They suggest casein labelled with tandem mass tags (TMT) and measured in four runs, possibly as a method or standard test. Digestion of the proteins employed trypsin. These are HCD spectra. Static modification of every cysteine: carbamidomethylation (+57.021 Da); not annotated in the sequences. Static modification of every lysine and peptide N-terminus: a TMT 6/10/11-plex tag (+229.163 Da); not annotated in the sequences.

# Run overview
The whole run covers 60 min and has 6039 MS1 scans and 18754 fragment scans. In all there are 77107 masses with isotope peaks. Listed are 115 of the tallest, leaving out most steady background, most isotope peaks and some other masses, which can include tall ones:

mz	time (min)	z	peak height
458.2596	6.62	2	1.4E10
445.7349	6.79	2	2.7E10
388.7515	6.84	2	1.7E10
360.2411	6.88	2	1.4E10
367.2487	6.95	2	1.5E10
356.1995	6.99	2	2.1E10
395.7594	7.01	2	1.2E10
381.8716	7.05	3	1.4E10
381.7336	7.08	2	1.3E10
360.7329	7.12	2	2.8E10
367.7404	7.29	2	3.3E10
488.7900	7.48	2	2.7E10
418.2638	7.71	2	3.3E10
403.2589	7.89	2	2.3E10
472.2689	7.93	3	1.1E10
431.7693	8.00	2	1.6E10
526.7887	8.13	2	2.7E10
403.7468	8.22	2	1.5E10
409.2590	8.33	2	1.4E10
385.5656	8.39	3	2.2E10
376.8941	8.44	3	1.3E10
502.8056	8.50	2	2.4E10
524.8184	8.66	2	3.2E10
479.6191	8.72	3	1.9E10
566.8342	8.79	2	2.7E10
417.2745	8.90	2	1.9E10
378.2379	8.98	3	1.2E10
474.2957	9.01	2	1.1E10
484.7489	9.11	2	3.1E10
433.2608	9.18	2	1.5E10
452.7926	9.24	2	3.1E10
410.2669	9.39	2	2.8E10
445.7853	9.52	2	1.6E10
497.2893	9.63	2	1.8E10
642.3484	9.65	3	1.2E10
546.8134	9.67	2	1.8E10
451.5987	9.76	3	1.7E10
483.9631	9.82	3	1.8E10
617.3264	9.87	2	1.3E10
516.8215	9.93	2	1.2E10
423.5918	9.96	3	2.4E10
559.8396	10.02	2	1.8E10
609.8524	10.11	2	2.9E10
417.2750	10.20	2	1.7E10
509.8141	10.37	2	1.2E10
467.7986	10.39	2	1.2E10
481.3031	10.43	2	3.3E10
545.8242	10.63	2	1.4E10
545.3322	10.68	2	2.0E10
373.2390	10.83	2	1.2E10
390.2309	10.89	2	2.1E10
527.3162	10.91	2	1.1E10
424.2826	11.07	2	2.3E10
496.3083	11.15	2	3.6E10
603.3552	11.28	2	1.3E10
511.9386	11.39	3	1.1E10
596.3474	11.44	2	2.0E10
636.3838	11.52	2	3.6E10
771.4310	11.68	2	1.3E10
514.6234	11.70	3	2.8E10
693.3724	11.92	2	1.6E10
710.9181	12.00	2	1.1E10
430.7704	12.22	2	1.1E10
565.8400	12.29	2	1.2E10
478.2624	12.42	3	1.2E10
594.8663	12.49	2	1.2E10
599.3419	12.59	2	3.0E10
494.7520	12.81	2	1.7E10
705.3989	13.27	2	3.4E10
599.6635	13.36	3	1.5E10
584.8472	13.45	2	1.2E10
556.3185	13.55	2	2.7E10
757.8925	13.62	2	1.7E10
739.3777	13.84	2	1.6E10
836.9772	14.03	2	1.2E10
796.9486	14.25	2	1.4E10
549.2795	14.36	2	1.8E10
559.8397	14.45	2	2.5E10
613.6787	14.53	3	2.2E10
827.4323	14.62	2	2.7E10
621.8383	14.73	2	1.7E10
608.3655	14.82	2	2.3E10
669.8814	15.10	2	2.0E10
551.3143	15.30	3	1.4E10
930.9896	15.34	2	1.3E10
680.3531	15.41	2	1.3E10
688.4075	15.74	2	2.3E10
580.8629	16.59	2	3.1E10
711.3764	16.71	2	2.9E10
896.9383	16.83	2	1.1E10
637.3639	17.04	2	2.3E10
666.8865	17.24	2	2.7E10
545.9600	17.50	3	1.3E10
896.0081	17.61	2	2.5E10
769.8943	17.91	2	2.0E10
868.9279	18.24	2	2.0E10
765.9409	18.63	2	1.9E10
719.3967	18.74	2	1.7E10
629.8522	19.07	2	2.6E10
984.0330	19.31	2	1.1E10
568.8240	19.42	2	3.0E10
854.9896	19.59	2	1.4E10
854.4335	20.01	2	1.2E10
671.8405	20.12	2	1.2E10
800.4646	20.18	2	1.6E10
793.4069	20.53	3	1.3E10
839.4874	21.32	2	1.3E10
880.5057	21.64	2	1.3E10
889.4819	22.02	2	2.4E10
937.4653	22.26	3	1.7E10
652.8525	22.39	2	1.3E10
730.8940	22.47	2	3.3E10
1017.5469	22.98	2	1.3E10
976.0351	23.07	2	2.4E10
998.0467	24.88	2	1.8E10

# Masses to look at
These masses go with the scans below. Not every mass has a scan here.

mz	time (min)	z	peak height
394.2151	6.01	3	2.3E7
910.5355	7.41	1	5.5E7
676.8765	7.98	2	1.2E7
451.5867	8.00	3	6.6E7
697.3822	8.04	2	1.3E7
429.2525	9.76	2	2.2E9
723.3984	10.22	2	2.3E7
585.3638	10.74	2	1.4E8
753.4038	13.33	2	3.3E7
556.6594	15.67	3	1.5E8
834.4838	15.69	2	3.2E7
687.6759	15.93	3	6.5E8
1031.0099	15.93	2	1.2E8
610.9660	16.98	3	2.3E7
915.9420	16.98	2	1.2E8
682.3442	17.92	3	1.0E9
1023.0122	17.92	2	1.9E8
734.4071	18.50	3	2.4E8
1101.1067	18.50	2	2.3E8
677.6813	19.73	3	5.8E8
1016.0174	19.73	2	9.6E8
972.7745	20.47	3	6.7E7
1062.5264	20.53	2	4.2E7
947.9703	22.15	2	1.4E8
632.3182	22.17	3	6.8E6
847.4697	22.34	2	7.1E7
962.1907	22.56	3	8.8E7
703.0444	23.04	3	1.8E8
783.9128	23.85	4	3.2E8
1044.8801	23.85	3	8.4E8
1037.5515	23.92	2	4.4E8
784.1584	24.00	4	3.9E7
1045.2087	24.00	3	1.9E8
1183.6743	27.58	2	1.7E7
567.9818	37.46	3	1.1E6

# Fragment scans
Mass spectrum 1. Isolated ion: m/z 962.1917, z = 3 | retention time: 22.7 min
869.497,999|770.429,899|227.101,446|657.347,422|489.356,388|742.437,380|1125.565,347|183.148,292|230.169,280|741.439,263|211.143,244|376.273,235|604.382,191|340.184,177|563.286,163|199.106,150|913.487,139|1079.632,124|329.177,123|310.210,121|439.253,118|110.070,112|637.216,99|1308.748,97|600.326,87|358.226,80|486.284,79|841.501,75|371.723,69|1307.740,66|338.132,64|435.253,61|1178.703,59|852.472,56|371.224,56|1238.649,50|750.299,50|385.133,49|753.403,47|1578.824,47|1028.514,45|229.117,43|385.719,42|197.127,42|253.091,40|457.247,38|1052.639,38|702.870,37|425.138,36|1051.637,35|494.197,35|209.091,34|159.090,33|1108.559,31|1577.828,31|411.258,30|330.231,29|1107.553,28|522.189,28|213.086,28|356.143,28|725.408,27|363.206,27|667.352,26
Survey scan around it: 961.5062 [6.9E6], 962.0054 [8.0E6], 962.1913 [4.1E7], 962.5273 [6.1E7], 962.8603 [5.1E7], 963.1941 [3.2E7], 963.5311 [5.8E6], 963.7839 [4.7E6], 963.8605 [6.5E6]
Explained peaks: 110.07 is immonium H; 183.15 is PI-CO internal; 197.13 is VP internal; 199.11 is EP-CO internal; 209.09 is EP-H2O internal; 211.14 is PI internal; 213.09 is PD internal; 227.10 is EP internal; 229.12 is VE internal; 230.17 is whole tag; 253.09 is DH internal; 310.21 is IVP internal; 330.23 is a1+; 338.13 is EPE-H2O internal; 340.18 is PEI internal; 356.14 is EPE internal; 358.23 is b1+; 371.22 is y4++; 376.27 is y1+; 385.13 is PDGD internal; 425.14 is DGDH internal; 439.25 is PIVE internal; 457.25 is y6++; 486.28 is b2+; 489.36 is y2+; 522.19 is PDGDH internal; 563.29 is y8++; 600.33 is b3+; 604.38 is y3+; 637.22 is PDGDHD internal; 657.35 is b4+; 741.44 is y4+; 742.44 is a5+; 753.40 is b5-NH3+; 770.43 is b5+; 841.50 is a6+; 852.47 is b6-NH3+; 869.50 is b6+; 913.49 is y6+; 1028.51 is y7+; 1051.64 is a8+; 1052.64 is a8+ isotope; 1079.63 is b8+; 1107.55 is y8-H2O+; 1108.56 is y8-H2O+ isotope; 1125.57 is y8+; 1178.70 is b9+; 1238.65 is y9+; 1307.74 is b10+; 1308.75 is b10+ isotope; 1577.83 is y12+; 1578.82 is y12+ isotope
Peptide: QQNGIVPIVEPEILPDGDHDLK [very strong, 99%]

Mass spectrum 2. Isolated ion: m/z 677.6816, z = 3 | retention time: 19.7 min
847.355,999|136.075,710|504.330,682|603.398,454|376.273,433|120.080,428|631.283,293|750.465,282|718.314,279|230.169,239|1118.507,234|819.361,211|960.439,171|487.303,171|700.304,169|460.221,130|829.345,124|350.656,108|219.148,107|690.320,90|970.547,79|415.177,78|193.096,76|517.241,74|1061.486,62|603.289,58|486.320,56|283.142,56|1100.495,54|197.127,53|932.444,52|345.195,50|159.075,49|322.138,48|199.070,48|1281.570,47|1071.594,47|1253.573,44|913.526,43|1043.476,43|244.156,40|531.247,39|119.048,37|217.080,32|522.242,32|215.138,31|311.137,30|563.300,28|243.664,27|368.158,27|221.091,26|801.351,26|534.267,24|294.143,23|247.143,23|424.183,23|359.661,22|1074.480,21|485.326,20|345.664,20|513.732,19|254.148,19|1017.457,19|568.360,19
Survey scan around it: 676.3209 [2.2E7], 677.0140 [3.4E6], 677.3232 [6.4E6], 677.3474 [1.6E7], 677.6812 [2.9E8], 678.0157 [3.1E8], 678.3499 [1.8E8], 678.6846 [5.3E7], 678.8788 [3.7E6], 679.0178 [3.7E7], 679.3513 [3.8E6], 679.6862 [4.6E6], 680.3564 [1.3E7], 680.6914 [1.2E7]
Explained peaks: 120.08 is immonium F; 136.08 is immonium Y; 159.08 is TG internal; 193.10 is GY-CO internal; 197.13 is IT-H2O internal; 199.07 is SE-H2O internal; 215.14 is IT internal; 217.08 is SE internal; 219.15 is FV-CO internal; 221.09 is GY internal; 230.17 is whole tag; 244.16 is y2-NH3++; 247.14 is FV internal; 283.14 is YF-CO internal; 311.14 is YF internal; 322.14 is TGY internal; 345.20 is b1+; 368.16 is GYF internal; 376.27 is y1+; 460.22 is b2+; 486.32 is y2-H2O+; 487.30 is y2-NH3+; 504.33 is y2+; 517.24 is b3+; 603.29 is a4+; 603.40 is y3+; 631.28 is b4+; 690.32 is a5+; 700.30 is b5-H2O+; 718.31 is b5+; 750.47 is y4+; 819.36 is a6+; 829.35 is b6-H2O+; 847.36 is b6+; 913.53 is y5+; 932.44 is a7+; 960.44 is b7+; 970.55 is y6+; 1043.48 is b8-H2O+; 1061.49 is b8+; 1071.59 is y7+; 1100.50 is b9-H2O+; 1118.51 is b9+; 1253.57 is a10+; 1281.57 is b10+
Peptide: DDGNSEITGYFVQK [very strong, 99%]

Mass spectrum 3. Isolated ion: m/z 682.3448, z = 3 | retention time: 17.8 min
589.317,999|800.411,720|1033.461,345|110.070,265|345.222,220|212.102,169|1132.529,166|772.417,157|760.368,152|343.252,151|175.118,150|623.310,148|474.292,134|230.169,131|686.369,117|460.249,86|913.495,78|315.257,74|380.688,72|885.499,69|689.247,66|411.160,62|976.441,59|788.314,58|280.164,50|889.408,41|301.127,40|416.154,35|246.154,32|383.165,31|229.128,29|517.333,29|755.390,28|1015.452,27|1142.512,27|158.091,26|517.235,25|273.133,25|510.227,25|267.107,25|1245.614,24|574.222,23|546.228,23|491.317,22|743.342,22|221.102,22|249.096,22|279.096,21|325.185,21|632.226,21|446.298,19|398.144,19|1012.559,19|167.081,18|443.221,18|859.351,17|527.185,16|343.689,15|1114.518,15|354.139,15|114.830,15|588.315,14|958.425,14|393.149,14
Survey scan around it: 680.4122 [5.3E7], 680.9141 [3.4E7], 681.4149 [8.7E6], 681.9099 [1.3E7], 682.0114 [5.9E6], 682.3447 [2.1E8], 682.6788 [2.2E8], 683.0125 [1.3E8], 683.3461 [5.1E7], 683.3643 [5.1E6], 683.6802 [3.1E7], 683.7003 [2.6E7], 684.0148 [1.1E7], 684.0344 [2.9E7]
Explained peaks: 110.07 is immonium H; 158.09 is y1-NH3+; 175.12 is y1+; 212.10 is PN internal; 229.13 is y2-NH3+; 230.17 is whole tag; 246.15 is y2+; 249.10 is EH-H2O internal; 267.11 is EH internal; 273.13 is HY-CO internal; 279.10 is YD internal; 301.13 is HY internal; 315.26 is a1+; 325.19 is PNI internal; 343.25 is b1+; 345.22 is y3+; 354.14 is SEH internal; 380.69 is y6++; 411.16 is GSEH internal; 416.15 is HYD internal; 443.22 is y4-NH3+; 446.30 is a2+; 460.25 is y4+; 474.29 is b2+; 517.24 is y9++; 589.32 is b3+; 623.31 is y5+; 686.37 is b4+; 743.34 is y6-NH3+; 760.37 is y6+; 772.42 is a5+; 800.41 is b5+; 885.50 is a6+; 889.41 is y7+; 913.50 is b6+; 958.43 is y8-H2O+; 976.44 is y8+; 1012.56 is b7+; 1015.45 is y9-H2O+; 1033.46 is y9+; 1114.52 is y10-H2O+; 1132.53 is y10+; 1245.61 is y11+
Peptide: IMDPNIVGSEHYDVAR [very strong, 99%]

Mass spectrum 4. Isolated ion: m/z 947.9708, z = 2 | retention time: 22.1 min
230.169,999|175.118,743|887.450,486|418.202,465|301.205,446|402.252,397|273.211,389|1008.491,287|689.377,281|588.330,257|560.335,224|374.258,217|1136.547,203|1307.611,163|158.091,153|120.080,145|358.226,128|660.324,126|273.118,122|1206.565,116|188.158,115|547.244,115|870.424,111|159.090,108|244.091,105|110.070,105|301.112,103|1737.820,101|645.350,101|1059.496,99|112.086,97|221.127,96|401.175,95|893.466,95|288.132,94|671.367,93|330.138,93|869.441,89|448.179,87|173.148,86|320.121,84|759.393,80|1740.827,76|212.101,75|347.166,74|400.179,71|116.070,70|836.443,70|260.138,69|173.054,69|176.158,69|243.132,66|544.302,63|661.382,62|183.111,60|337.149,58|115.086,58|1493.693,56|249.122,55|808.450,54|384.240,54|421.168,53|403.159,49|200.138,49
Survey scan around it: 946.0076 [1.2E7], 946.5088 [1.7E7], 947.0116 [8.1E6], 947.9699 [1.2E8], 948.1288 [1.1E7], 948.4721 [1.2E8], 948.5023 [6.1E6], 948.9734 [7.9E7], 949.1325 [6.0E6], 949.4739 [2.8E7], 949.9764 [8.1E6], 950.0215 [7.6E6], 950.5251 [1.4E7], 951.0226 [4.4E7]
Explained peaks: 112.09 is immonium R-NH3; 120.08 is immonium F; 158.09 is y1-NH3+; 159.09 is immonium W; 173.05 is GD internal; 175.12 is y1+; 221.13 is TF-CO internal; 230.17 is whole tag; 243.13 is LE internal; 244.09 is DQ internal; 249.12 is TF internal; 260.14 is TW-CO internal; 273.12 is y2-NH3+; 273.21 is a1+; 288.13 is TW internal; 301.11 is GDQ internal; 301.21 is b1+; 320.12 is FGD internal; 330.14 is y3-NH3+; 347.17 is y3+; 374.26 is a2+; 384.24 is b2-H2O+; 400.18 is GDQV internal; 401.18 is y4-NH3+; 402.25 is b2+; 418.20 is y4+; 421.17 is TFGD internal; 448.18 is FGDQ internal; 547.24 is y5+; 560.34 is a3+; 588.33 is b3+; 660.32 is y6+; 661.38 is a4+; 671.37 is b4-H2O+; 689.38 is b4+; 759.39 is y7+; 808.45 is a5+; 836.44 is b5+; 869.44 is y8-H2O+; 870.42 is y8-NH3+; 887.45 is y8+; 893.47 is b6+; 1008.49 is b7+; 1059.50 is y10+; 1136.55 is b8+; 1206.57 is y11+; 1307.61 is y12+; 1493.69 is y13+
Peptide: ATWTFGDQVLEAGDR [very strong, 99%]

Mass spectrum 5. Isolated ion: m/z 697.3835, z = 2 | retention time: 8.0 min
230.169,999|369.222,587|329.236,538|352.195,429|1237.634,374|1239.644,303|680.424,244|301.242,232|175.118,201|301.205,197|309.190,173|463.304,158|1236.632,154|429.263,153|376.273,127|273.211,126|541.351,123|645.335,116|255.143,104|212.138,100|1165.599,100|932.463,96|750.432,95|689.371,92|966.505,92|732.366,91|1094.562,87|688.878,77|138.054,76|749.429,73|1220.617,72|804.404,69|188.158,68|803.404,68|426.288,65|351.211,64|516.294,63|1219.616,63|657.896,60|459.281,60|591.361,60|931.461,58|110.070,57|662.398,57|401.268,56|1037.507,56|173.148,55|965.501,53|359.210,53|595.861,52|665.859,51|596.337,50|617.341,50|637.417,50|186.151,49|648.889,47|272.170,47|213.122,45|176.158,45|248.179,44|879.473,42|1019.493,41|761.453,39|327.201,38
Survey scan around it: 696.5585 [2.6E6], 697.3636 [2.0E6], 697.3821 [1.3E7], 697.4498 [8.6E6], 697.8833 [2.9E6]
Explained peaks: 230.17 is whole tag; 273.21 is a1+; 301.21 is b1+; 376.27 is y1+; 401.27 is a2+; 429.26 is b2+; 463.30 is y2+; 516.29 is b3+; 591.36 is y3+; 617.34 is a4+; 645.34 is b4+; 662.40 is y4+; 732.37 is b5+; 749.43 is y5+; 803.40 is b6+; 804.40 is b6+ isotope; 931.46 is b7+; 965.50 is y7+
Peptide: AQSESAQSK [very strong, 99%]

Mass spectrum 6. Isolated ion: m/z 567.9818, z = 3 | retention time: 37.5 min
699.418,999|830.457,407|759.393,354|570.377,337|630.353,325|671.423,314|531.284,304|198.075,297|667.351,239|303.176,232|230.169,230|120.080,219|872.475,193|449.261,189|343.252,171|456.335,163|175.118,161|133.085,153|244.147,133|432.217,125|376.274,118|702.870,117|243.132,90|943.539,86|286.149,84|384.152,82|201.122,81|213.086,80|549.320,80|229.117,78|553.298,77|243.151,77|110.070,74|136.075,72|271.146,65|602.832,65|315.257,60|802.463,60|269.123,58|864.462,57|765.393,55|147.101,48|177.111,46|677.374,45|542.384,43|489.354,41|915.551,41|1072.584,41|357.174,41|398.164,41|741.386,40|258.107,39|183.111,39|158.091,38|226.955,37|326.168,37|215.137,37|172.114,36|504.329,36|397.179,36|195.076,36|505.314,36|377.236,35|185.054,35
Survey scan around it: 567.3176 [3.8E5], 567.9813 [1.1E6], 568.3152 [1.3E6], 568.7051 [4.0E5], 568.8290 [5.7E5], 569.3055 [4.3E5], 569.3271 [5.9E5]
Explained peaks: 158.09 is y1-NH3+; 175.12 is y1+; 201.12 is EV-CO internal; 215.14 is LE-CO internal; 229.12 is EV internal; 230.17 is whole tag; 243.13 is LE internal; 258.11 is EQ internal; 286.15 is y2-NH3+; 303.18 is y2+; 315.26 is a1+; 343.25 is b1+; 357.17 is LNE internal; 432.22 is y3+; 456.34 is b2+; 531.28 is y4+; 542.38 is a3+; 570.38 is b3+; 630.35 is y5+; 671.42 is a4+; 699.42 is b4+; 741.39 is y6-H2O+; 759.39 is y6+; 802.46 is a5+; 830.46 is b5+; 872.48 is y7+; 915.55 is a6+; 943.54 is b6+; 1072.58 is b7+
Peptide: ILNEMLEVVEQR [very strong, 99%]

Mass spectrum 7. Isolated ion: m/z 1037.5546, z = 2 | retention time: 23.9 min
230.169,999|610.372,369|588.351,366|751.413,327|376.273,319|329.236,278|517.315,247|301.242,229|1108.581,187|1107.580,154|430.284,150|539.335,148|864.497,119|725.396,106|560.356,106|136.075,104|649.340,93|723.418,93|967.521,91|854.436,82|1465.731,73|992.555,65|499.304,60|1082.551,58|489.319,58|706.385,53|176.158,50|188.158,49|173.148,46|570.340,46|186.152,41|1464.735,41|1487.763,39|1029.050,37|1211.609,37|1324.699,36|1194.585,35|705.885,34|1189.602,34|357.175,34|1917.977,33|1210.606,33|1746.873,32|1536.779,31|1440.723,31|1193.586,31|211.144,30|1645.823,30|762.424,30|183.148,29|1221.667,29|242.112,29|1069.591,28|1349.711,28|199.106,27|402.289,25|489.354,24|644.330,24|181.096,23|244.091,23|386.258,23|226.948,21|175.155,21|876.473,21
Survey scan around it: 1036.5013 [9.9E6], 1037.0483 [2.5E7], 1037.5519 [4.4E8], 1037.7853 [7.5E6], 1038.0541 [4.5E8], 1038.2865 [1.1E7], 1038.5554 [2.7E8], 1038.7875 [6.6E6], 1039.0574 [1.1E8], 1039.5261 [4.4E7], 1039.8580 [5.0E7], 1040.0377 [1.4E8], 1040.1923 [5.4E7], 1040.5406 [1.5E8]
Explained peaks: 136.08 is immonium Y; 230.17 is whole tag; 244.09 is QD internal; 301.24 is a1+; 329.24 is b1+; 357.18 is LQD internal; 376.27 is y1+; 402.29 is a2+; 430.28 is b2+; 489.32 is a3+; 499.30 is b3-H2O+; 517.32 is b3+; 539.34 is y2+; 560.36 is a4+; 570.34 is b4-H2O+; 588.35 is b4+; 610.37 is y3+; 723.42 is a5+; 725.40 is y4+; 751.41 is b5+; 854.44 is y5+; 864.50 is b6+; 967.52 is y6+; 992.56 is b7+; 1082.55 is y7+; 1107.58 is b8+; 1108.58 is b8+ isotope; 1193.59 is y8-NH3+; 1194.59 is y8-NH3+ isotope; 1210.61 is y8+; 1211.61 is y8+ isotope; 1349.71 is b10+; 1464.74 is b11+
Peptide: VTSAYLQDIEDAYK [very strong, 99%]

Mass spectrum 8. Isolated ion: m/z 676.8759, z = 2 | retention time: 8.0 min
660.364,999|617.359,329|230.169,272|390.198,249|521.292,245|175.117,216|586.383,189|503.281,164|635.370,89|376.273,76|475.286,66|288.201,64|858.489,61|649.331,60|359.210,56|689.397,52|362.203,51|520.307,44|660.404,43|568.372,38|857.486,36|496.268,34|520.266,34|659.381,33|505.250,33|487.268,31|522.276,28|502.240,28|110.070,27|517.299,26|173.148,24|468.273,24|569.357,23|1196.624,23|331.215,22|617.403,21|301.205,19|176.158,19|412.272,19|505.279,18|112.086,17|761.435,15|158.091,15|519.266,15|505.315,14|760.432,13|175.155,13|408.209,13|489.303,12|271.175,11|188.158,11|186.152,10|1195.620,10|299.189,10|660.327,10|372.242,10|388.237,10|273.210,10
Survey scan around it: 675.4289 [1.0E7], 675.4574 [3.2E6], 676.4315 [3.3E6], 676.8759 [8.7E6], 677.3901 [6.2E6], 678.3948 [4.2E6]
Explained peaks: 110.07 is immonium H; 230.17 is whole tag; 331.22 is a1+; 359.21 is b1+; 376.27 is y1+; 468.27 is a2+; 496.27 is b2+; 505.32 is y2+; 689.40 is y4+; 760.43 is y5+; 857.49 is y6+
Peptide: EHPAPSEK [strong, 90%]

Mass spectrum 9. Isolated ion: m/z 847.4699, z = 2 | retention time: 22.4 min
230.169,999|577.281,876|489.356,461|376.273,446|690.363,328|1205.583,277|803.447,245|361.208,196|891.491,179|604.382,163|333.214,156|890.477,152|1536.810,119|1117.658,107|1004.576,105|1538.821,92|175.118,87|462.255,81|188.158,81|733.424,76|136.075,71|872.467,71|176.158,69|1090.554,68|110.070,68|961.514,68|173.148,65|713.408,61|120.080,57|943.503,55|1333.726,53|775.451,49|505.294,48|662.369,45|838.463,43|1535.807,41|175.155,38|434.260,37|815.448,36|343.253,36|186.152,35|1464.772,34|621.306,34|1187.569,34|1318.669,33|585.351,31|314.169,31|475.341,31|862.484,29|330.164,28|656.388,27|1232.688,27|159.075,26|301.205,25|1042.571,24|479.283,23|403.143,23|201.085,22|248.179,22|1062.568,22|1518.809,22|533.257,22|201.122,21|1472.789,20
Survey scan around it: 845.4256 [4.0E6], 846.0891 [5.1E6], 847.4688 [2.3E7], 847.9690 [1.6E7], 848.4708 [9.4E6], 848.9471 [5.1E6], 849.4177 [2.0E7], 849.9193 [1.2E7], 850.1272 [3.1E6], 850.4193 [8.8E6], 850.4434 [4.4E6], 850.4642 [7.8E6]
Explained peaks: 159.08 is SA internal; 201.09 is AE internal; 201.12 is LS internal; 230.17 is whole tag; 330.16 is TDL internal; 333.21 is a1+; 361.21 is b1+; 376.27 is y1+; 403.14 is SAED internal; 434.26 is a2+; 462.26 is b2+; 489.36 is y2+; 577.28 is b3+; 604.38 is y3+; 662.37 is a4+; 690.36 is b4+; 733.42 is y4+; 775.45 is a5+; 803.45 is b5+; 838.46 is parent-H2O++; 862.48 is a6+; 872.47 is b6-H2O+; 890.48 is b6+; 891.49 is y6+; 943.50 is b7-H2O+; 961.51 is b7+; 1004.58 is y7+; 1062.57 is a8+; 1090.55 is b8+; 1117.66 is y8+; 1187.57 is b9-H2O+; 1205.58 is b9+; 1232.69 is y9+; 1318.67 is b10+; 1333.73 is y10+
Peptide: MTDLLSAEDIK [very strong, 99%]

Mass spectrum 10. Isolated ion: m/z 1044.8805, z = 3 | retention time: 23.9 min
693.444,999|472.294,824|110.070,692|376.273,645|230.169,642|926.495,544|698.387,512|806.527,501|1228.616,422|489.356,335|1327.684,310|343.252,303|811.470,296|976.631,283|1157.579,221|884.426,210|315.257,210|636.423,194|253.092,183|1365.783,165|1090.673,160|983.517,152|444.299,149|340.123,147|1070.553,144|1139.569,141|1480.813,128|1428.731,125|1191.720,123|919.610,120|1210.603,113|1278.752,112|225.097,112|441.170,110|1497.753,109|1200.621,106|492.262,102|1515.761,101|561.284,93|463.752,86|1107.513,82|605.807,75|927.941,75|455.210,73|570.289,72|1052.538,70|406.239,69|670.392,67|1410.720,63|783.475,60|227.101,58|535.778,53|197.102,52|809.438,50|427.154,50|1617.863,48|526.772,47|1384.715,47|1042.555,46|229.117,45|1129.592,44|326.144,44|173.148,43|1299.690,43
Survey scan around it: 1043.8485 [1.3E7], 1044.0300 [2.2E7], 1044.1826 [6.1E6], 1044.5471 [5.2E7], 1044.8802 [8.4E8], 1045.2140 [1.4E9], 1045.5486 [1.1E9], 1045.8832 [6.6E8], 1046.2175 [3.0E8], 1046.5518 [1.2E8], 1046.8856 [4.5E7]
Explained peaks: 110.07 is immonium H; 197.10 is SH-CO internal; 225.10 is SH internal; 227.10 is EP internal; 229.12 is LD internal; 230.17 is whole tag; 253.09 is HD internal; 315.26 is a1+; 326.14 is TSH internal; 340.12 is SHD internal; 343.25 is b1+; 376.27 is y1+; 427.15 is SHDS internal; 441.17 is TSHD internal; 444.30 is a2+; 455.21 is PELD internal; 472.29 is b2+; 489.36 is y2+; 636.42 is y3+; 670.39 is a4+; 693.44 is y4+; 698.39 is b4+; 783.48 is a5+; 806.53 is y5+; 809.44 is y13++; 811.47 is b5+; 884.43 is b15++; 919.61 is y6+; 926.50 is b6+; 927.94 is b16++; 976.63 is y7+; 983.52 is b7+; 1042.56 is a8+; 1052.54 is b8-H2O+; 1070.55 is b8+; 1090.67 is y8+; 1107.51 is b20++; 1129.59 is a9+; 1139.57 is b9-H2O+; 1157.58 is b9+; 1191.72 is y9+; 1200.62 is a10+; 1210.60 is b10-H2O+; 1228.62 is b10+; 1278.75 is y10+; 1299.69 is a11+; 1327.68 is b11+; 1365.78 is y11+; 1410.72 is b12-H2O+; 1428.73 is b12+; 1480.81 is y12+; 1497.75 is b13-H2O+; 1515.76 is b13+; 1617.86 is y13+
Peptide: IEPELDGSSAVTSHDSSTNGLIGFIK [very strong, 99%]

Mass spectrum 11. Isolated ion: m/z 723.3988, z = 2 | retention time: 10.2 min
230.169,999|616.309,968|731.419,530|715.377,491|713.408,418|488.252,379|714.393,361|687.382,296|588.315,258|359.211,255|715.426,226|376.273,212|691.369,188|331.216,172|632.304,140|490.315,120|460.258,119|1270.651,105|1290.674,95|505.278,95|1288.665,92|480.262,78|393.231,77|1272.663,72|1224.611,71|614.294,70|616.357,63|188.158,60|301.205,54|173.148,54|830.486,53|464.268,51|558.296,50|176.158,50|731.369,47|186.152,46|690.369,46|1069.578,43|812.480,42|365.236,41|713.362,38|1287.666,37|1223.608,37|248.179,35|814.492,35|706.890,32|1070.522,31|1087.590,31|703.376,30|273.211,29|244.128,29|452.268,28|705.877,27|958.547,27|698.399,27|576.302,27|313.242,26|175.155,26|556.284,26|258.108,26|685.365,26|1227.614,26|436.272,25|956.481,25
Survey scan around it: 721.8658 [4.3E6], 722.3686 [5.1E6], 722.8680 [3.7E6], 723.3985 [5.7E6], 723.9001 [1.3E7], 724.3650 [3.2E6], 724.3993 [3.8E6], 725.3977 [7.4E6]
Explained peaks: 230.17 is whole tag; 258.11 is EQ internal; 331.22 is a1+; 359.21 is b1+; 376.27 is y1+; 460.26 is a2+; 488.25 is b2+; 490.32 is y2+; 588.32 is a3+; 616.31 is b3+; 687.38 is a4+; 713.41 is y4-H2O+; 714.39 is parent-H2O++; 715.38 is b4+; 731.42 is y4+; 830.49 is y5+; 956.48 is b6+; 958.55 is y6+; 1069.58 is y7-H2O+; 1070.52 is b7+; 1087.59 is y7+
Peptide: EEQVP[+15.9949]QNK [weak, 60%]

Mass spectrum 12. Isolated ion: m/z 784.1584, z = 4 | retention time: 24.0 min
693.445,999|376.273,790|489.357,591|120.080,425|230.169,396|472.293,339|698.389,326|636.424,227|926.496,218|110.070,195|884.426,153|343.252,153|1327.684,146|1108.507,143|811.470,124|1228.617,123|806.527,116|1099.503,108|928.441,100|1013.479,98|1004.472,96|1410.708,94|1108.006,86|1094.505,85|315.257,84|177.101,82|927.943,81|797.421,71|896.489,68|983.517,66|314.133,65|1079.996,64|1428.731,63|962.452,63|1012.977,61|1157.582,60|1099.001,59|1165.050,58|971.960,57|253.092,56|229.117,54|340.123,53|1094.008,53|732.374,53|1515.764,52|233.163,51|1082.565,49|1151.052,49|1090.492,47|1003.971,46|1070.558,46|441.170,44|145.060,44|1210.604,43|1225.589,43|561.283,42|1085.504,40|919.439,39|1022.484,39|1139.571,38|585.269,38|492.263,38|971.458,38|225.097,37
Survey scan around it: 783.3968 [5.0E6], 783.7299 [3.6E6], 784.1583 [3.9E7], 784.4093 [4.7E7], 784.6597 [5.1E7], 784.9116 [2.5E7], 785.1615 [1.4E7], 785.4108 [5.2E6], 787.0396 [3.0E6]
Relative to scan 10, the neutral mass is about 0.98 Da heavier. Shared peaks include scan 10's b13+, b15++, b16++, y1+, y2+, y3+, y4+ and y5+. Shifted by that mass, divided by the ion's charge: that scan's b20++ to 1108.01.
Explained peaks: 110.07 is immonium H; 120.08 is immonium F; 145.06 is GS internal; 225.10 is SH internal; 229.12 is LD internal; 230.17 is whole tag; 253.09 is HD internal; 315.26 is a1+; 340.12 is SHD internal; 343.25 is b1+; 376.27 is y1+; 441.17 is TSHD internal; 472.29 is b2+; 489.36 is y2+; 636.42 is y3+; 693.45 is y4+; 698.39 is b4+; 806.53 is y5+; 811.47 is b5+; 884.43 is b15++; 926.50 is b6+; 927.94 is b16++; 928.44 is b16++ isotope; 962.45 is b17-H2O++; 971.46 is b17++; 971.96 is b17++ isotope; 983.52 is b7+; 1012.98 is b18-H2O++; 1013.48 is b18-H2O++ isotope; 1070.56 is b8+; 1099.00 is b20-H2O++; 1099.50 is b20-H2O++ isotope; 1108.01 is b20++; 1108.51 is b20++ isotope; 1139.57 is b9-H2O+; 1157.58 is b9+; 1210.60 is b10-H2O+; 1228.62 is b10+; 1327.68 is b11+; 1428.73 is b12+; 1515.76 is b13+
Peptide: IEPELDGSSAVTSHDSSTN[+0.9840]GLIGFIK [strong, 90%]

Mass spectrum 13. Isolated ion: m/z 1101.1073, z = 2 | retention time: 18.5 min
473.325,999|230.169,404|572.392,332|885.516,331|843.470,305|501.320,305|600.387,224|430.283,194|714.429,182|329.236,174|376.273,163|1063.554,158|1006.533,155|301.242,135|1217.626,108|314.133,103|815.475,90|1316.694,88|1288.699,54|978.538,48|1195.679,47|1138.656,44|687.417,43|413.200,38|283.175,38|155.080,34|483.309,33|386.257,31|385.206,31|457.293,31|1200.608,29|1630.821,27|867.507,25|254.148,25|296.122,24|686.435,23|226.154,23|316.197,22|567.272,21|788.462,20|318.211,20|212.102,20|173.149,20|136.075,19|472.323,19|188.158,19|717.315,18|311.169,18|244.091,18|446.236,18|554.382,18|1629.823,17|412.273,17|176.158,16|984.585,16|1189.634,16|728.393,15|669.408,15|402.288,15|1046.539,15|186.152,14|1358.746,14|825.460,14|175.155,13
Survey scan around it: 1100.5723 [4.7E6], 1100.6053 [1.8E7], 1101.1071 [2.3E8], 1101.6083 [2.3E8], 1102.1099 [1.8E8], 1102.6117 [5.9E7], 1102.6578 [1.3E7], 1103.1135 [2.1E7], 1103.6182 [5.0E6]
Explained peaks: 136.08 is immonium Y; 155.08 is GP internal; 212.10 is GPG internal; 230.17 is whole tag; 244.09 is NE internal; 254.15 is PGV internal; 296.12 is PTD-H2O internal; 301.24 is a1+; 311.17 is GPGV internal; 314.13 is PTD internal; 329.24 is b1+; 376.27 is y1+; 402.29 is a2+; 412.27 is b2-H2O+; 413.20 is VPTD internal; 430.28 is b2+; 473.33 is y2+; 483.31 is b3-H2O+; 501.32 is b3+; 554.38 is y3-H2O+; 567.27 is PGVPTD internal; 572.39 is y3+; 600.39 is b4+; 669.41 is y4-H2O+; 686.44 is a5+; 687.42 is y4+; 714.43 is b5+; 788.46 is y5+; 815.48 is a6+; 825.46 is b6-H2O+; 843.47 is b6+; 867.51 is y6-H2O+; 885.52 is y6+; 978.54 is a7+; 984.59 is y7+; 1006.53 is b7+; 1063.55 is b8+; 1138.66 is y9+; 1189.63 is a10+; 1195.68 is y10+; 1200.61 is b10-NH3+; 1217.63 is b10+; 1288.70 is a11+; 1316.69 is b11+; 1358.75 is y11+; 1629.82 is b14+; 1630.82 is b14+ isotope
Peptide: VTAVNEYGPGVPTDVPK [very strong, 99%]

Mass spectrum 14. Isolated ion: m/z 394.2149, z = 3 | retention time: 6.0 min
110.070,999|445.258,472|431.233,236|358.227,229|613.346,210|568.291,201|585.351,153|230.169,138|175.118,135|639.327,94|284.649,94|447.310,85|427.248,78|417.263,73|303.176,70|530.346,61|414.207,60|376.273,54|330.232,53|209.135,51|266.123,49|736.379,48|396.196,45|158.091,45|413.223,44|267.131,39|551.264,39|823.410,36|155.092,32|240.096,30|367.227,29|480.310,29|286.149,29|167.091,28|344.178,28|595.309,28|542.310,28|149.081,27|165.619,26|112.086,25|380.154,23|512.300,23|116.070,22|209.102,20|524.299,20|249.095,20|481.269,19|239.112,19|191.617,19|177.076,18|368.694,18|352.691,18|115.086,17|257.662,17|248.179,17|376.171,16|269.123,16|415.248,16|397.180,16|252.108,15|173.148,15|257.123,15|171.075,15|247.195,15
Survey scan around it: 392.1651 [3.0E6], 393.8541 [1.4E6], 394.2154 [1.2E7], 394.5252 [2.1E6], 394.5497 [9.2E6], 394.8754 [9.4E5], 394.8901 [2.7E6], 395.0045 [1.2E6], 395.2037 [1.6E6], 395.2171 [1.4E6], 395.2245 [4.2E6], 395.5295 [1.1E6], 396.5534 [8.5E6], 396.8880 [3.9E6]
Explained peaks: 110.07 is immonium H; 112.09 is immonium R-NH3; 158.09 is y1-NH3+; 175.12 is y1+; 209.10 is AH internal; 230.17 is whole tag; 257.12 is QQ internal; 266.12 is HQ internal; 284.65 is y4++; 286.15 is y2-NH3+; 303.18 is y2+; 330.23 is a1+; 358.23 is b1+; 368.69 is y6++; 413.22 is y3-H2O+; 414.21 is y3-NH3+; 417.26 is a2+; 427.25 is b2-H2O+; 431.23 is y3+; 445.26 is b2+; 524.30 is b3-H2O+; 542.31 is b3+; 551.26 is y4-NH3+; 568.29 is y4+; 585.35 is a4+; 613.35 is b4+; 639.33 is y5+; 736.38 is y6+; 823.41 is y7+
Peptide: QSPAHQQR [very strong, 99%]

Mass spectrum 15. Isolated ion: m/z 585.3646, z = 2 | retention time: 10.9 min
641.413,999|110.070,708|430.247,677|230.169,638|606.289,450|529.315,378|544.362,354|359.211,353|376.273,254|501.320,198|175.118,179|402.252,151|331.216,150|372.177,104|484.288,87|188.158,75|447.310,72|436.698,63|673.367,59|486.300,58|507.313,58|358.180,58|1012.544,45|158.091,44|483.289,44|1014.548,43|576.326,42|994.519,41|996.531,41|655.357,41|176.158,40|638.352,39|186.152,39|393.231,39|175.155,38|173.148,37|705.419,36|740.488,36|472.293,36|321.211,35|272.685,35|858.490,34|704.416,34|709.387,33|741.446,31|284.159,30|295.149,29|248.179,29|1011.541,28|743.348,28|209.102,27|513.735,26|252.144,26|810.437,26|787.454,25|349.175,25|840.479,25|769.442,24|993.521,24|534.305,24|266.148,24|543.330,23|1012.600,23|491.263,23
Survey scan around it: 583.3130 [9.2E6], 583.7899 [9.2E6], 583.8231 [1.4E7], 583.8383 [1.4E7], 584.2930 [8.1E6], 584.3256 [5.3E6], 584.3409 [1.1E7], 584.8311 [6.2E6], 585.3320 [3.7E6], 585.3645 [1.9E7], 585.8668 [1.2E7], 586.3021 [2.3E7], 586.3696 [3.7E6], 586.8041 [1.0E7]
Explained peaks: 230.17 is whole tag; 266.15 is PPA internal; 321.21 is y4++; 331.22 is a1+; 359.21 is b1+; 376.27 is y1+; 402.25 is a2+; 430.25 is b2+; 447.31 is y2+; 501.32 is a3+; 529.32 is b3+; 544.36 is y3+; 641.41 is y4+; 740.49 is y5+
Peptide: EAVPPAK [strong, 95%]

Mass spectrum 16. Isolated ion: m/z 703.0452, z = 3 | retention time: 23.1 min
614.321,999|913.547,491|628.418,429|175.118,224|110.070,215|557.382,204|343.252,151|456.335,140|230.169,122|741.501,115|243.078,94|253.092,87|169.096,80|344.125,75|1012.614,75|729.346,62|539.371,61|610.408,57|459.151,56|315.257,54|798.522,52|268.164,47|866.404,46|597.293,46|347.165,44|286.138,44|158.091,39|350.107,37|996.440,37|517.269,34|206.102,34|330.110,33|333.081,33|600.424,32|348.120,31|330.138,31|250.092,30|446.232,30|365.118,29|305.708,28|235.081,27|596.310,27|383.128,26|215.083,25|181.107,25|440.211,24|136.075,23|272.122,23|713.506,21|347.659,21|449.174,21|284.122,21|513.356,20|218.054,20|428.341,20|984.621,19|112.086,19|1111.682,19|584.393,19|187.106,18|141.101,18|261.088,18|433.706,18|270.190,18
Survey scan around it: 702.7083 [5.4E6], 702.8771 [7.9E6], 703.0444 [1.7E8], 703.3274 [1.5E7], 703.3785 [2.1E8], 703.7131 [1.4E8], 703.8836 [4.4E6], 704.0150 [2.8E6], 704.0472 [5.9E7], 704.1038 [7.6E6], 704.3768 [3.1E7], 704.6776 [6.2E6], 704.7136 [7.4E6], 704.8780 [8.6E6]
Explained peaks: no ion series assigned
Peptide: unidentified

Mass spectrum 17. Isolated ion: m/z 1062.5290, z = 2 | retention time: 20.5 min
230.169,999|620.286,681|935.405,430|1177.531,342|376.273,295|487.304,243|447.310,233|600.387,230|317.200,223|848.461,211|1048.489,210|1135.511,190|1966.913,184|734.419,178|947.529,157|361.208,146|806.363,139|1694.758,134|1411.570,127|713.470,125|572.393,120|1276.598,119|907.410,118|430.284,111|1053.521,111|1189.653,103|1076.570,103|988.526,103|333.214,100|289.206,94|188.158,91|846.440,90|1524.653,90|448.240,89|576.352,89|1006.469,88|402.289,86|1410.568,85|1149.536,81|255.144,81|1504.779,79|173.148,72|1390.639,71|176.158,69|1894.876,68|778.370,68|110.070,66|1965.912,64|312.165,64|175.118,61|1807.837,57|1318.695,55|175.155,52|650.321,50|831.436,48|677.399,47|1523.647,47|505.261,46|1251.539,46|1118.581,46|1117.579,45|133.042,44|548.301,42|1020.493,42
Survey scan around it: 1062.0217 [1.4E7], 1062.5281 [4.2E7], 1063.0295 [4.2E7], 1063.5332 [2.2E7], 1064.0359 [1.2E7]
Explained peaks: 230.17 is whole tag; 333.21 is a1+; 361.21 is b1+; 376.27 is y1+; 430.28 is y2-NH3+; 447.31 is y2+; 448.24 is b2+; 505.26 is b3+; 576.35 is y3+; 620.29 is b4+; 677.40 is y4+; 734.42 is y5+; 778.37 is a5+; 806.36 is b5+; 831.44 is y6-NH3+; 848.46 is y6+; 907.41 is a6+; 935.41 is b6+; 947.53 is y7+; 1020.49 is a7+; 1048.49 is b7+; 1053.52 is parent-H2O++; 1076.57 is y8+; 1149.54 is a8+; 1177.53 is b8+; 1189.65 is y9+; 1276.60 is b9+; 1318.70 is y10+; 1390.64 is b10+; 1504.78 is y11+
Peptide: MSGDWELEVNGTEAK [very strong, 99%]

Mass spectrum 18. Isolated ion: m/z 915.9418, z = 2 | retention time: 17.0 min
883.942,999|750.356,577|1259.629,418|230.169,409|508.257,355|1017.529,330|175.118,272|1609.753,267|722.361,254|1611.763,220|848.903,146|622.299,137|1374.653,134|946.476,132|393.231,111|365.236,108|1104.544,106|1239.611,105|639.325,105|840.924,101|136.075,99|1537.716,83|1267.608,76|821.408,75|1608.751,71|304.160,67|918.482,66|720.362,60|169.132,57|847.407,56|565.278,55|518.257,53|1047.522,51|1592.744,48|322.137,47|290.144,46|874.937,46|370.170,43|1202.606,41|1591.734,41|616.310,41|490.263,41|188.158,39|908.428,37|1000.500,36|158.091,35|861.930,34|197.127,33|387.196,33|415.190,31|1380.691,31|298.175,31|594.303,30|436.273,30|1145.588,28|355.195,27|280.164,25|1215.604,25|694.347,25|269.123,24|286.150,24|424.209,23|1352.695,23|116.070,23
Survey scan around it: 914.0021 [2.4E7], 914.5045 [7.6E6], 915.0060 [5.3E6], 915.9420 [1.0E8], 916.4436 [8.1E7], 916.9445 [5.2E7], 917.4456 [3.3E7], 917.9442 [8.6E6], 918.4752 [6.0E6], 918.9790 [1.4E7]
Explained peaks: 136.08 is immonium Y; 158.09 is y1-NH3+; 175.12 is y1+; 230.17 is whole tag; 280.16 is PVT-H2O internal; 286.15 is y2-H2O+; 298.18 is PVT internal; 304.16 is y2+; 322.14 is TGY internal; 355.20 is PVTG internal; 365.24 is a1+; 387.20 is y3-CH4SO+; 393.23 is b1+; 508.26 is b2+; 518.26 is PVTGY internal; 565.28 is b3+; 594.30 is a4+; 622.30 is b4+; 720.36 is y6-CH4SO+; 722.36 is a5+; 750.36 is b5+; 821.41 is y7-CH4SO+; 847.41 is b6+; 883.94 is parent-CH4SO++; 918.48 is a7+; 946.48 is b7+; 1017.53 is y9-CH4SO+; 1047.52 is b8+; 1104.54 is b9+; 1145.59 is y10-CH4SO+; 1202.61 is y11-CH4SO+; 1239.61 is a10+; 1259.63 is y12-CH4SO+; 1267.61 is b10+; 1352.70 is a11+; 1374.65 is y13-CH4SO+; 1380.69 is b11+
Peptide: YDGGQPVTGYLM[+15.9949]ER [very strong, 99%]

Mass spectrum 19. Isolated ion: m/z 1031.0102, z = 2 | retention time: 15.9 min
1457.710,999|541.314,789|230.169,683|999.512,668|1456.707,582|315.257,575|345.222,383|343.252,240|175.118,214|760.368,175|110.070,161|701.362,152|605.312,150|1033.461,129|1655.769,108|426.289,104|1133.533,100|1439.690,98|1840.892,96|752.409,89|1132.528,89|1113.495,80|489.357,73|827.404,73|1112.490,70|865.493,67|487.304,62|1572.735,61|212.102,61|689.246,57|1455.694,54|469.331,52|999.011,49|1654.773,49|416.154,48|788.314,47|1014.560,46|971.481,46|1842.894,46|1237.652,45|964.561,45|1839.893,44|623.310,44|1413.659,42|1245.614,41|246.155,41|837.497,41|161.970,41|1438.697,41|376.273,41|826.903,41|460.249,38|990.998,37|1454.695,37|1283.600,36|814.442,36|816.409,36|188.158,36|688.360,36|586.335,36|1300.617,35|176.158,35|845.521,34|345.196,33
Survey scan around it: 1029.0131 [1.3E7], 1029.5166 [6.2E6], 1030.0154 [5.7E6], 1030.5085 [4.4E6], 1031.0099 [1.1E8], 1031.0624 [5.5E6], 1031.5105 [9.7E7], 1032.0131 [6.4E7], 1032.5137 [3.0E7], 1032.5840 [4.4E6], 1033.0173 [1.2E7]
Compared with scan 3, the neutral mass is about 15.99 Da heavier. Recurring here: that scan's y2+, y3+, y4+, y5+, y6+, y9+, y10+ and y11+. Moved by the same mass: scan 3's b3+ to 605.31, b5+ to 816.41.
Explained peaks: 110.07 is immonium H; 175.12 is y1+; 230.17 is whole tag; 246.16 is y2+; 315.26 is a1+; 343.25 is b1+; 345.22 is y3+; 416.15 is HYD internal; 426.29 is b2-CH4SO+; 460.25 is y4+; 541.31 is b3-CH4SO+; 605.31 is b3+; 623.31 is y5+; 752.41 is b5-CH4SO+; 760.37 is y6+; 816.41 is b5+; 865.49 is b6-CH4SO+; 964.56 is b7-CH4SO+; 999.01 is parent-CH4SO++; 1033.46 is y9+; 1132.53 is y10+; 1133.53 is y10+ isotope; 1237.65 is b10-CH4SO+; 1245.61 is y11+; 1438.70 is b11+; 1439.69 is y13-NH3+; 1456.71 is y13+; 1457.71 is y13+ isotope; 1654.77 is y15-CH4SO+
Peptide: IM[+15.9949]DPNIVGSEHYDVAR [very strong, 99%]

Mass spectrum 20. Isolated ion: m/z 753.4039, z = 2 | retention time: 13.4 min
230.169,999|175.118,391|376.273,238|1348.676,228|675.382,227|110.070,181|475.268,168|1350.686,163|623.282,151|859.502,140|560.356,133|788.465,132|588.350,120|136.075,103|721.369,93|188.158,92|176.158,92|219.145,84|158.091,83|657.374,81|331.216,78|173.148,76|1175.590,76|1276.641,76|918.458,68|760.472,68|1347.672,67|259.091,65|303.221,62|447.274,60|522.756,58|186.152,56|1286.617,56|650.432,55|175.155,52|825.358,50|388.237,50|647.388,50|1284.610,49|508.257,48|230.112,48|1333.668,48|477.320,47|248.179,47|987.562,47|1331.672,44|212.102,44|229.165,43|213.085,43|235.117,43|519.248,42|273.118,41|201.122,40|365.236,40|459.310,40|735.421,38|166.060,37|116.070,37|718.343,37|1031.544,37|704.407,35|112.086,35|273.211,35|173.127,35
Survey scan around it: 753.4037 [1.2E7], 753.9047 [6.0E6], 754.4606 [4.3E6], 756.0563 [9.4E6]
Explained peaks: 112.09 is immonium R-NH3; 158.09 is y1-NH3+; 175.12 is y1+; 230.17 is whole tag; 273.12 is y2-NH3+; 303.22 is a1+; 331.22 is b1+; 388.24 is b2+; 447.27 is a3+; 475.27 is b3+; 519.25 is y4+; 560.36 is a4+; 588.35 is b4+; 647.39 is a5+; 657.37 is b5-H2O+; 675.38 is b5+; 718.34 is y6+; 760.47 is a6+; 788.47 is b6+; 859.50 is b7+; 918.46 is y8+; 987.56 is b8+; 1031.54 is y9+; 1175.59 is y11+
Peptide: TGSISLAQTQDR [very strong, 99%]

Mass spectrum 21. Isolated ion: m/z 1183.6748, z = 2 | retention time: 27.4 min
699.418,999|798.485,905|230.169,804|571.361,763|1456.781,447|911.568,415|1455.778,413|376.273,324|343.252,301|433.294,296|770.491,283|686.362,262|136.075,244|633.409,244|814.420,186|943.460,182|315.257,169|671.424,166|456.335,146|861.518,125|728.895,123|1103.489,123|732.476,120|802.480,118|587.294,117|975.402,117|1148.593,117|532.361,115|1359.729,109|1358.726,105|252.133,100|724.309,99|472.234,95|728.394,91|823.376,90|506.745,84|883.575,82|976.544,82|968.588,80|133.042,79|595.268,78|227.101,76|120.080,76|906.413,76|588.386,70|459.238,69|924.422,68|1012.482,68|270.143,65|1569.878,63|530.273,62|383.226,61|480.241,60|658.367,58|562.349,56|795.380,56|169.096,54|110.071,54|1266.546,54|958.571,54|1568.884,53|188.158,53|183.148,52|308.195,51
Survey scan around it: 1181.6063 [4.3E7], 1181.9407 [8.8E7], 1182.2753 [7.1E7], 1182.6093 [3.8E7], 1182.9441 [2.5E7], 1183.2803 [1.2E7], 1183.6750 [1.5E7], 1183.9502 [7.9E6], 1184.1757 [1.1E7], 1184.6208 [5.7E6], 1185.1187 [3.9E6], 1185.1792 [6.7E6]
Explained peaks: 230.17 is whole tag; 308.20 is IPP internal; 315.26 is a1+; 343.25 is b1+; 376.27 is y1+; 433.29 is y2+; 456.34 is b2+; 480.24 is PPIGD internal; 532.36 is y3+; 571.36 is b3+; 595.27 is PPIGDD internal; 633.41 is y4+; 671.42 is a4+; 699.42 is b4+; 728.39 is y12++; 728.90 is y12++ isotope; 732.48 is y5+; 770.49 is a5+; 798.49 is b5+; 861.52 is y6+; 883.58 is a6+; 911.57 is b6+; 976.54 is y7+; 1148.59 is y9+; 1358.73 is y11+; 1359.73 is y11+ isotope; 1455.78 is y12+; 1456.78 is y12+ isotope
Peptide: LLDQVIPPIGDDEVTVGK [very strong, 99%]

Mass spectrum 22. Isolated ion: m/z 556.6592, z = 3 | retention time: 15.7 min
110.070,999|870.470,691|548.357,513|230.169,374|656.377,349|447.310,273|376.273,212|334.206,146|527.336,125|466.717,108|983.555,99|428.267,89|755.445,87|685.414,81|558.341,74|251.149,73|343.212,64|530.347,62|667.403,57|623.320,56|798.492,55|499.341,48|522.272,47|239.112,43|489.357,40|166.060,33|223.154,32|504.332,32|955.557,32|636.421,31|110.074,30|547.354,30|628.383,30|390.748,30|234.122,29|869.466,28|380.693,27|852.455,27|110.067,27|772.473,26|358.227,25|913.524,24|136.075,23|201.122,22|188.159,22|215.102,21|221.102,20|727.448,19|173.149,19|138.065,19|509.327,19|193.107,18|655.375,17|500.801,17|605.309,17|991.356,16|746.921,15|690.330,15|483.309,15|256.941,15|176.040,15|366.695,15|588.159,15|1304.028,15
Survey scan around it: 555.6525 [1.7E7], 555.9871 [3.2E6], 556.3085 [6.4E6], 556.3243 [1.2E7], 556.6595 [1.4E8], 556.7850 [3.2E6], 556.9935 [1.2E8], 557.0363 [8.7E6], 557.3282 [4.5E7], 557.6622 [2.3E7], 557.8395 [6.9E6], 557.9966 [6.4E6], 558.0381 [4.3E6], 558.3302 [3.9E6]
Explained peaks: 110.07 is immonium H; 201.12 is TV internal; 215.10 is VD internal; 221.10 is HT-H2O internal; 223.15 is LH-CO internal; 230.17 is whole tag; 239.11 is HT internal; 251.15 is LH internal; 334.21 is y4-H2O++; 343.21 is y4++; 376.27 is y1+; 390.75 is y5-H2O++; 428.27 is b2+; 447.31 is y2+; 499.34 is a3+; 509.33 is b3-H2O+; 527.34 is b3+; 530.35 is y3-H2O+; 548.36 is y3+; 628.38 is a4+; 656.38 is b4+; 667.40 is y4-H2O+; 685.41 is y4+; 727.45 is a5+; 755.45 is b5+; 798.49 is y5+; 852.46 is b6-H2O+; 870.47 is b6+; 913.52 is y6+; 955.56 is a7+; 983.56 is b7+
Peptide: PTVEVDLHTAK [very strong, 99%]

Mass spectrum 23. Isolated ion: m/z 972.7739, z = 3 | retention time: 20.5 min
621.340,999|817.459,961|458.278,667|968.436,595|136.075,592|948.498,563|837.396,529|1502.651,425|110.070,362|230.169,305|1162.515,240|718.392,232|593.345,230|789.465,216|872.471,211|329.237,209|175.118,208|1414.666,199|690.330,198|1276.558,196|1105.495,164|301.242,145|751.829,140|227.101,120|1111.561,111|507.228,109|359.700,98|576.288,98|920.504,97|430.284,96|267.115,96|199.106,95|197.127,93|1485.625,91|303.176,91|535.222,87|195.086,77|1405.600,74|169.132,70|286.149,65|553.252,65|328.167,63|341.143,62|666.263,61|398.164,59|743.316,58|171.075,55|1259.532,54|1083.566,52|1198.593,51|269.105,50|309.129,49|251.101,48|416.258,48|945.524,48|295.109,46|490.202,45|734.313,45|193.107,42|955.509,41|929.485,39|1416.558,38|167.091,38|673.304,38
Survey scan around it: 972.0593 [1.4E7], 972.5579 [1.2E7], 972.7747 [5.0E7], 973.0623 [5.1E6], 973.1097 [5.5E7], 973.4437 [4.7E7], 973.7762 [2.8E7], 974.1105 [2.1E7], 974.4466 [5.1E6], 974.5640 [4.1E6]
Explained peaks: 110.07 is immonium H; 136.08 is immonium Y; 167.09 is GH-CO internal; 169.13 is PV-CO internal; 175.12 is y1+; 195.09 is GH internal; 197.13 is PV internal; 199.11 is PE-CO internal; 227.10 is PE internal; 230.17 is whole tag; 251.10 is YS internal; 267.12 is MY-CO internal; 269.11 is HM internal; 286.15 is y2-NH3+; 295.11 is MY internal; 301.24 is a1+; 303.18 is y2+; 309.13 is NGH internal; 328.17 is PVM internal; 329.24 is b1+; 341.14 is PEN internal; 398.16 is PENG internal; 416.26 is y3+; 430.28 is a2+; 458.28 is b2+; 535.22 is PENGH internal; 553.25 is y8++; 576.29 is y4+; 593.35 is a3+; 621.34 is b3+; 666.26 is PENGHM internal; 673.30 is y5-NH3+; 690.33 is y5+; 718.39 is b4+; 743.32 is y12-NH3++; 751.83 is y12++; 789.47 is a5+; 817.46 is b5+; 837.40 is y6+; 920.50 is a6+; 948.50 is b6+; 968.44 is y7+; 1083.57 is a7+; 1105.50 is y8+; 1111.56 is b7+; 1162.52 is y9+; 1198.59 is b8+; 1259.53 is y10-NH3+; 1276.56 is y10+; 1405.60 is y11+; 1414.67 is b10+; 1485.63 is y12-NH3+; 1502.65 is y12+
Peptide: VEYPVMYSTDPENGHMFNCIQR [very strong, 99%]

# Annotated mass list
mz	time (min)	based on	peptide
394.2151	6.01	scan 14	QSPAHQQR
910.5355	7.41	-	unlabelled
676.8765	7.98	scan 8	EHPAPSEK
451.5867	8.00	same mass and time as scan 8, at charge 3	EHPAPSEK
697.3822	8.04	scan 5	AQSESAQSK
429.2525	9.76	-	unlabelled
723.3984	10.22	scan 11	EEQVP[+15.9949]QNK (uncertain)
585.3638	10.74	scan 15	EAVPPAK
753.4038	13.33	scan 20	TGSISLAQTQDR
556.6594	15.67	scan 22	PTVEVDLHTAK
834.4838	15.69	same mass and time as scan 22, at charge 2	PTVEVDLHTAK
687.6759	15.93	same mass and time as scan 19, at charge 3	IM[+15.9949]DPNIVGSEHYDVAR
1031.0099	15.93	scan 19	IM[+15.9949]DPNIVGSEHYDVAR
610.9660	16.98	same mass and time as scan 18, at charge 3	YDGGQPVTGYLM[+15.9949]ER
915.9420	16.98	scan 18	YDGGQPVTGYLM[+15.9949]ER
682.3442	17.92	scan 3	IMDPNIVGSEHYDVAR
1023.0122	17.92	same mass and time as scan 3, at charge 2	IMDPNIVGSEHYDVAR
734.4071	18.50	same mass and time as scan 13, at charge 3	VTAVNEYGPGVPTDVPK
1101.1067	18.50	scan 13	VTAVNEYGPGVPTDVPK
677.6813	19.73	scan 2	DDGNSEITGYFVQK
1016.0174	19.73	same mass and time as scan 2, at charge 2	DDGNSEITGYFVQK
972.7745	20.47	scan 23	VEYPVMYSTDPENGHMFNCIQR
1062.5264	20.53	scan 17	MSGDWELEVNGTEAK
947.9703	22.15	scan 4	ATWTFGDQVLEAGDR
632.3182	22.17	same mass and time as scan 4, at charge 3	ATWTFGDQVLEAGDR
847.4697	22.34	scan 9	MTDLLSAEDIK
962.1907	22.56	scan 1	QQNGIVPIVEPEILPDGDHDLK
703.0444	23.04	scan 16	unlabelled
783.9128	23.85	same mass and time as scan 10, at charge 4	IEPELDGSSAVTSHDSSTNGLIGFIK
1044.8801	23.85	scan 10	IEPELDGSSAVTSHDSSTNGLIGFIK
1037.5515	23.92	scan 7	VTSAYLQDIEDAYK
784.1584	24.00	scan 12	IEPELDGSSAVTSHDSSTN[+0.9840]GLIGFIK
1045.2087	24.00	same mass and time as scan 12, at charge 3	IEPELDGSSAVTSHDSSTN[+0.9840]GLIGFIK
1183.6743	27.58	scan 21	LLDQVIPPIGDDEVTVGK
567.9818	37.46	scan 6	ILNEMLEVVEQR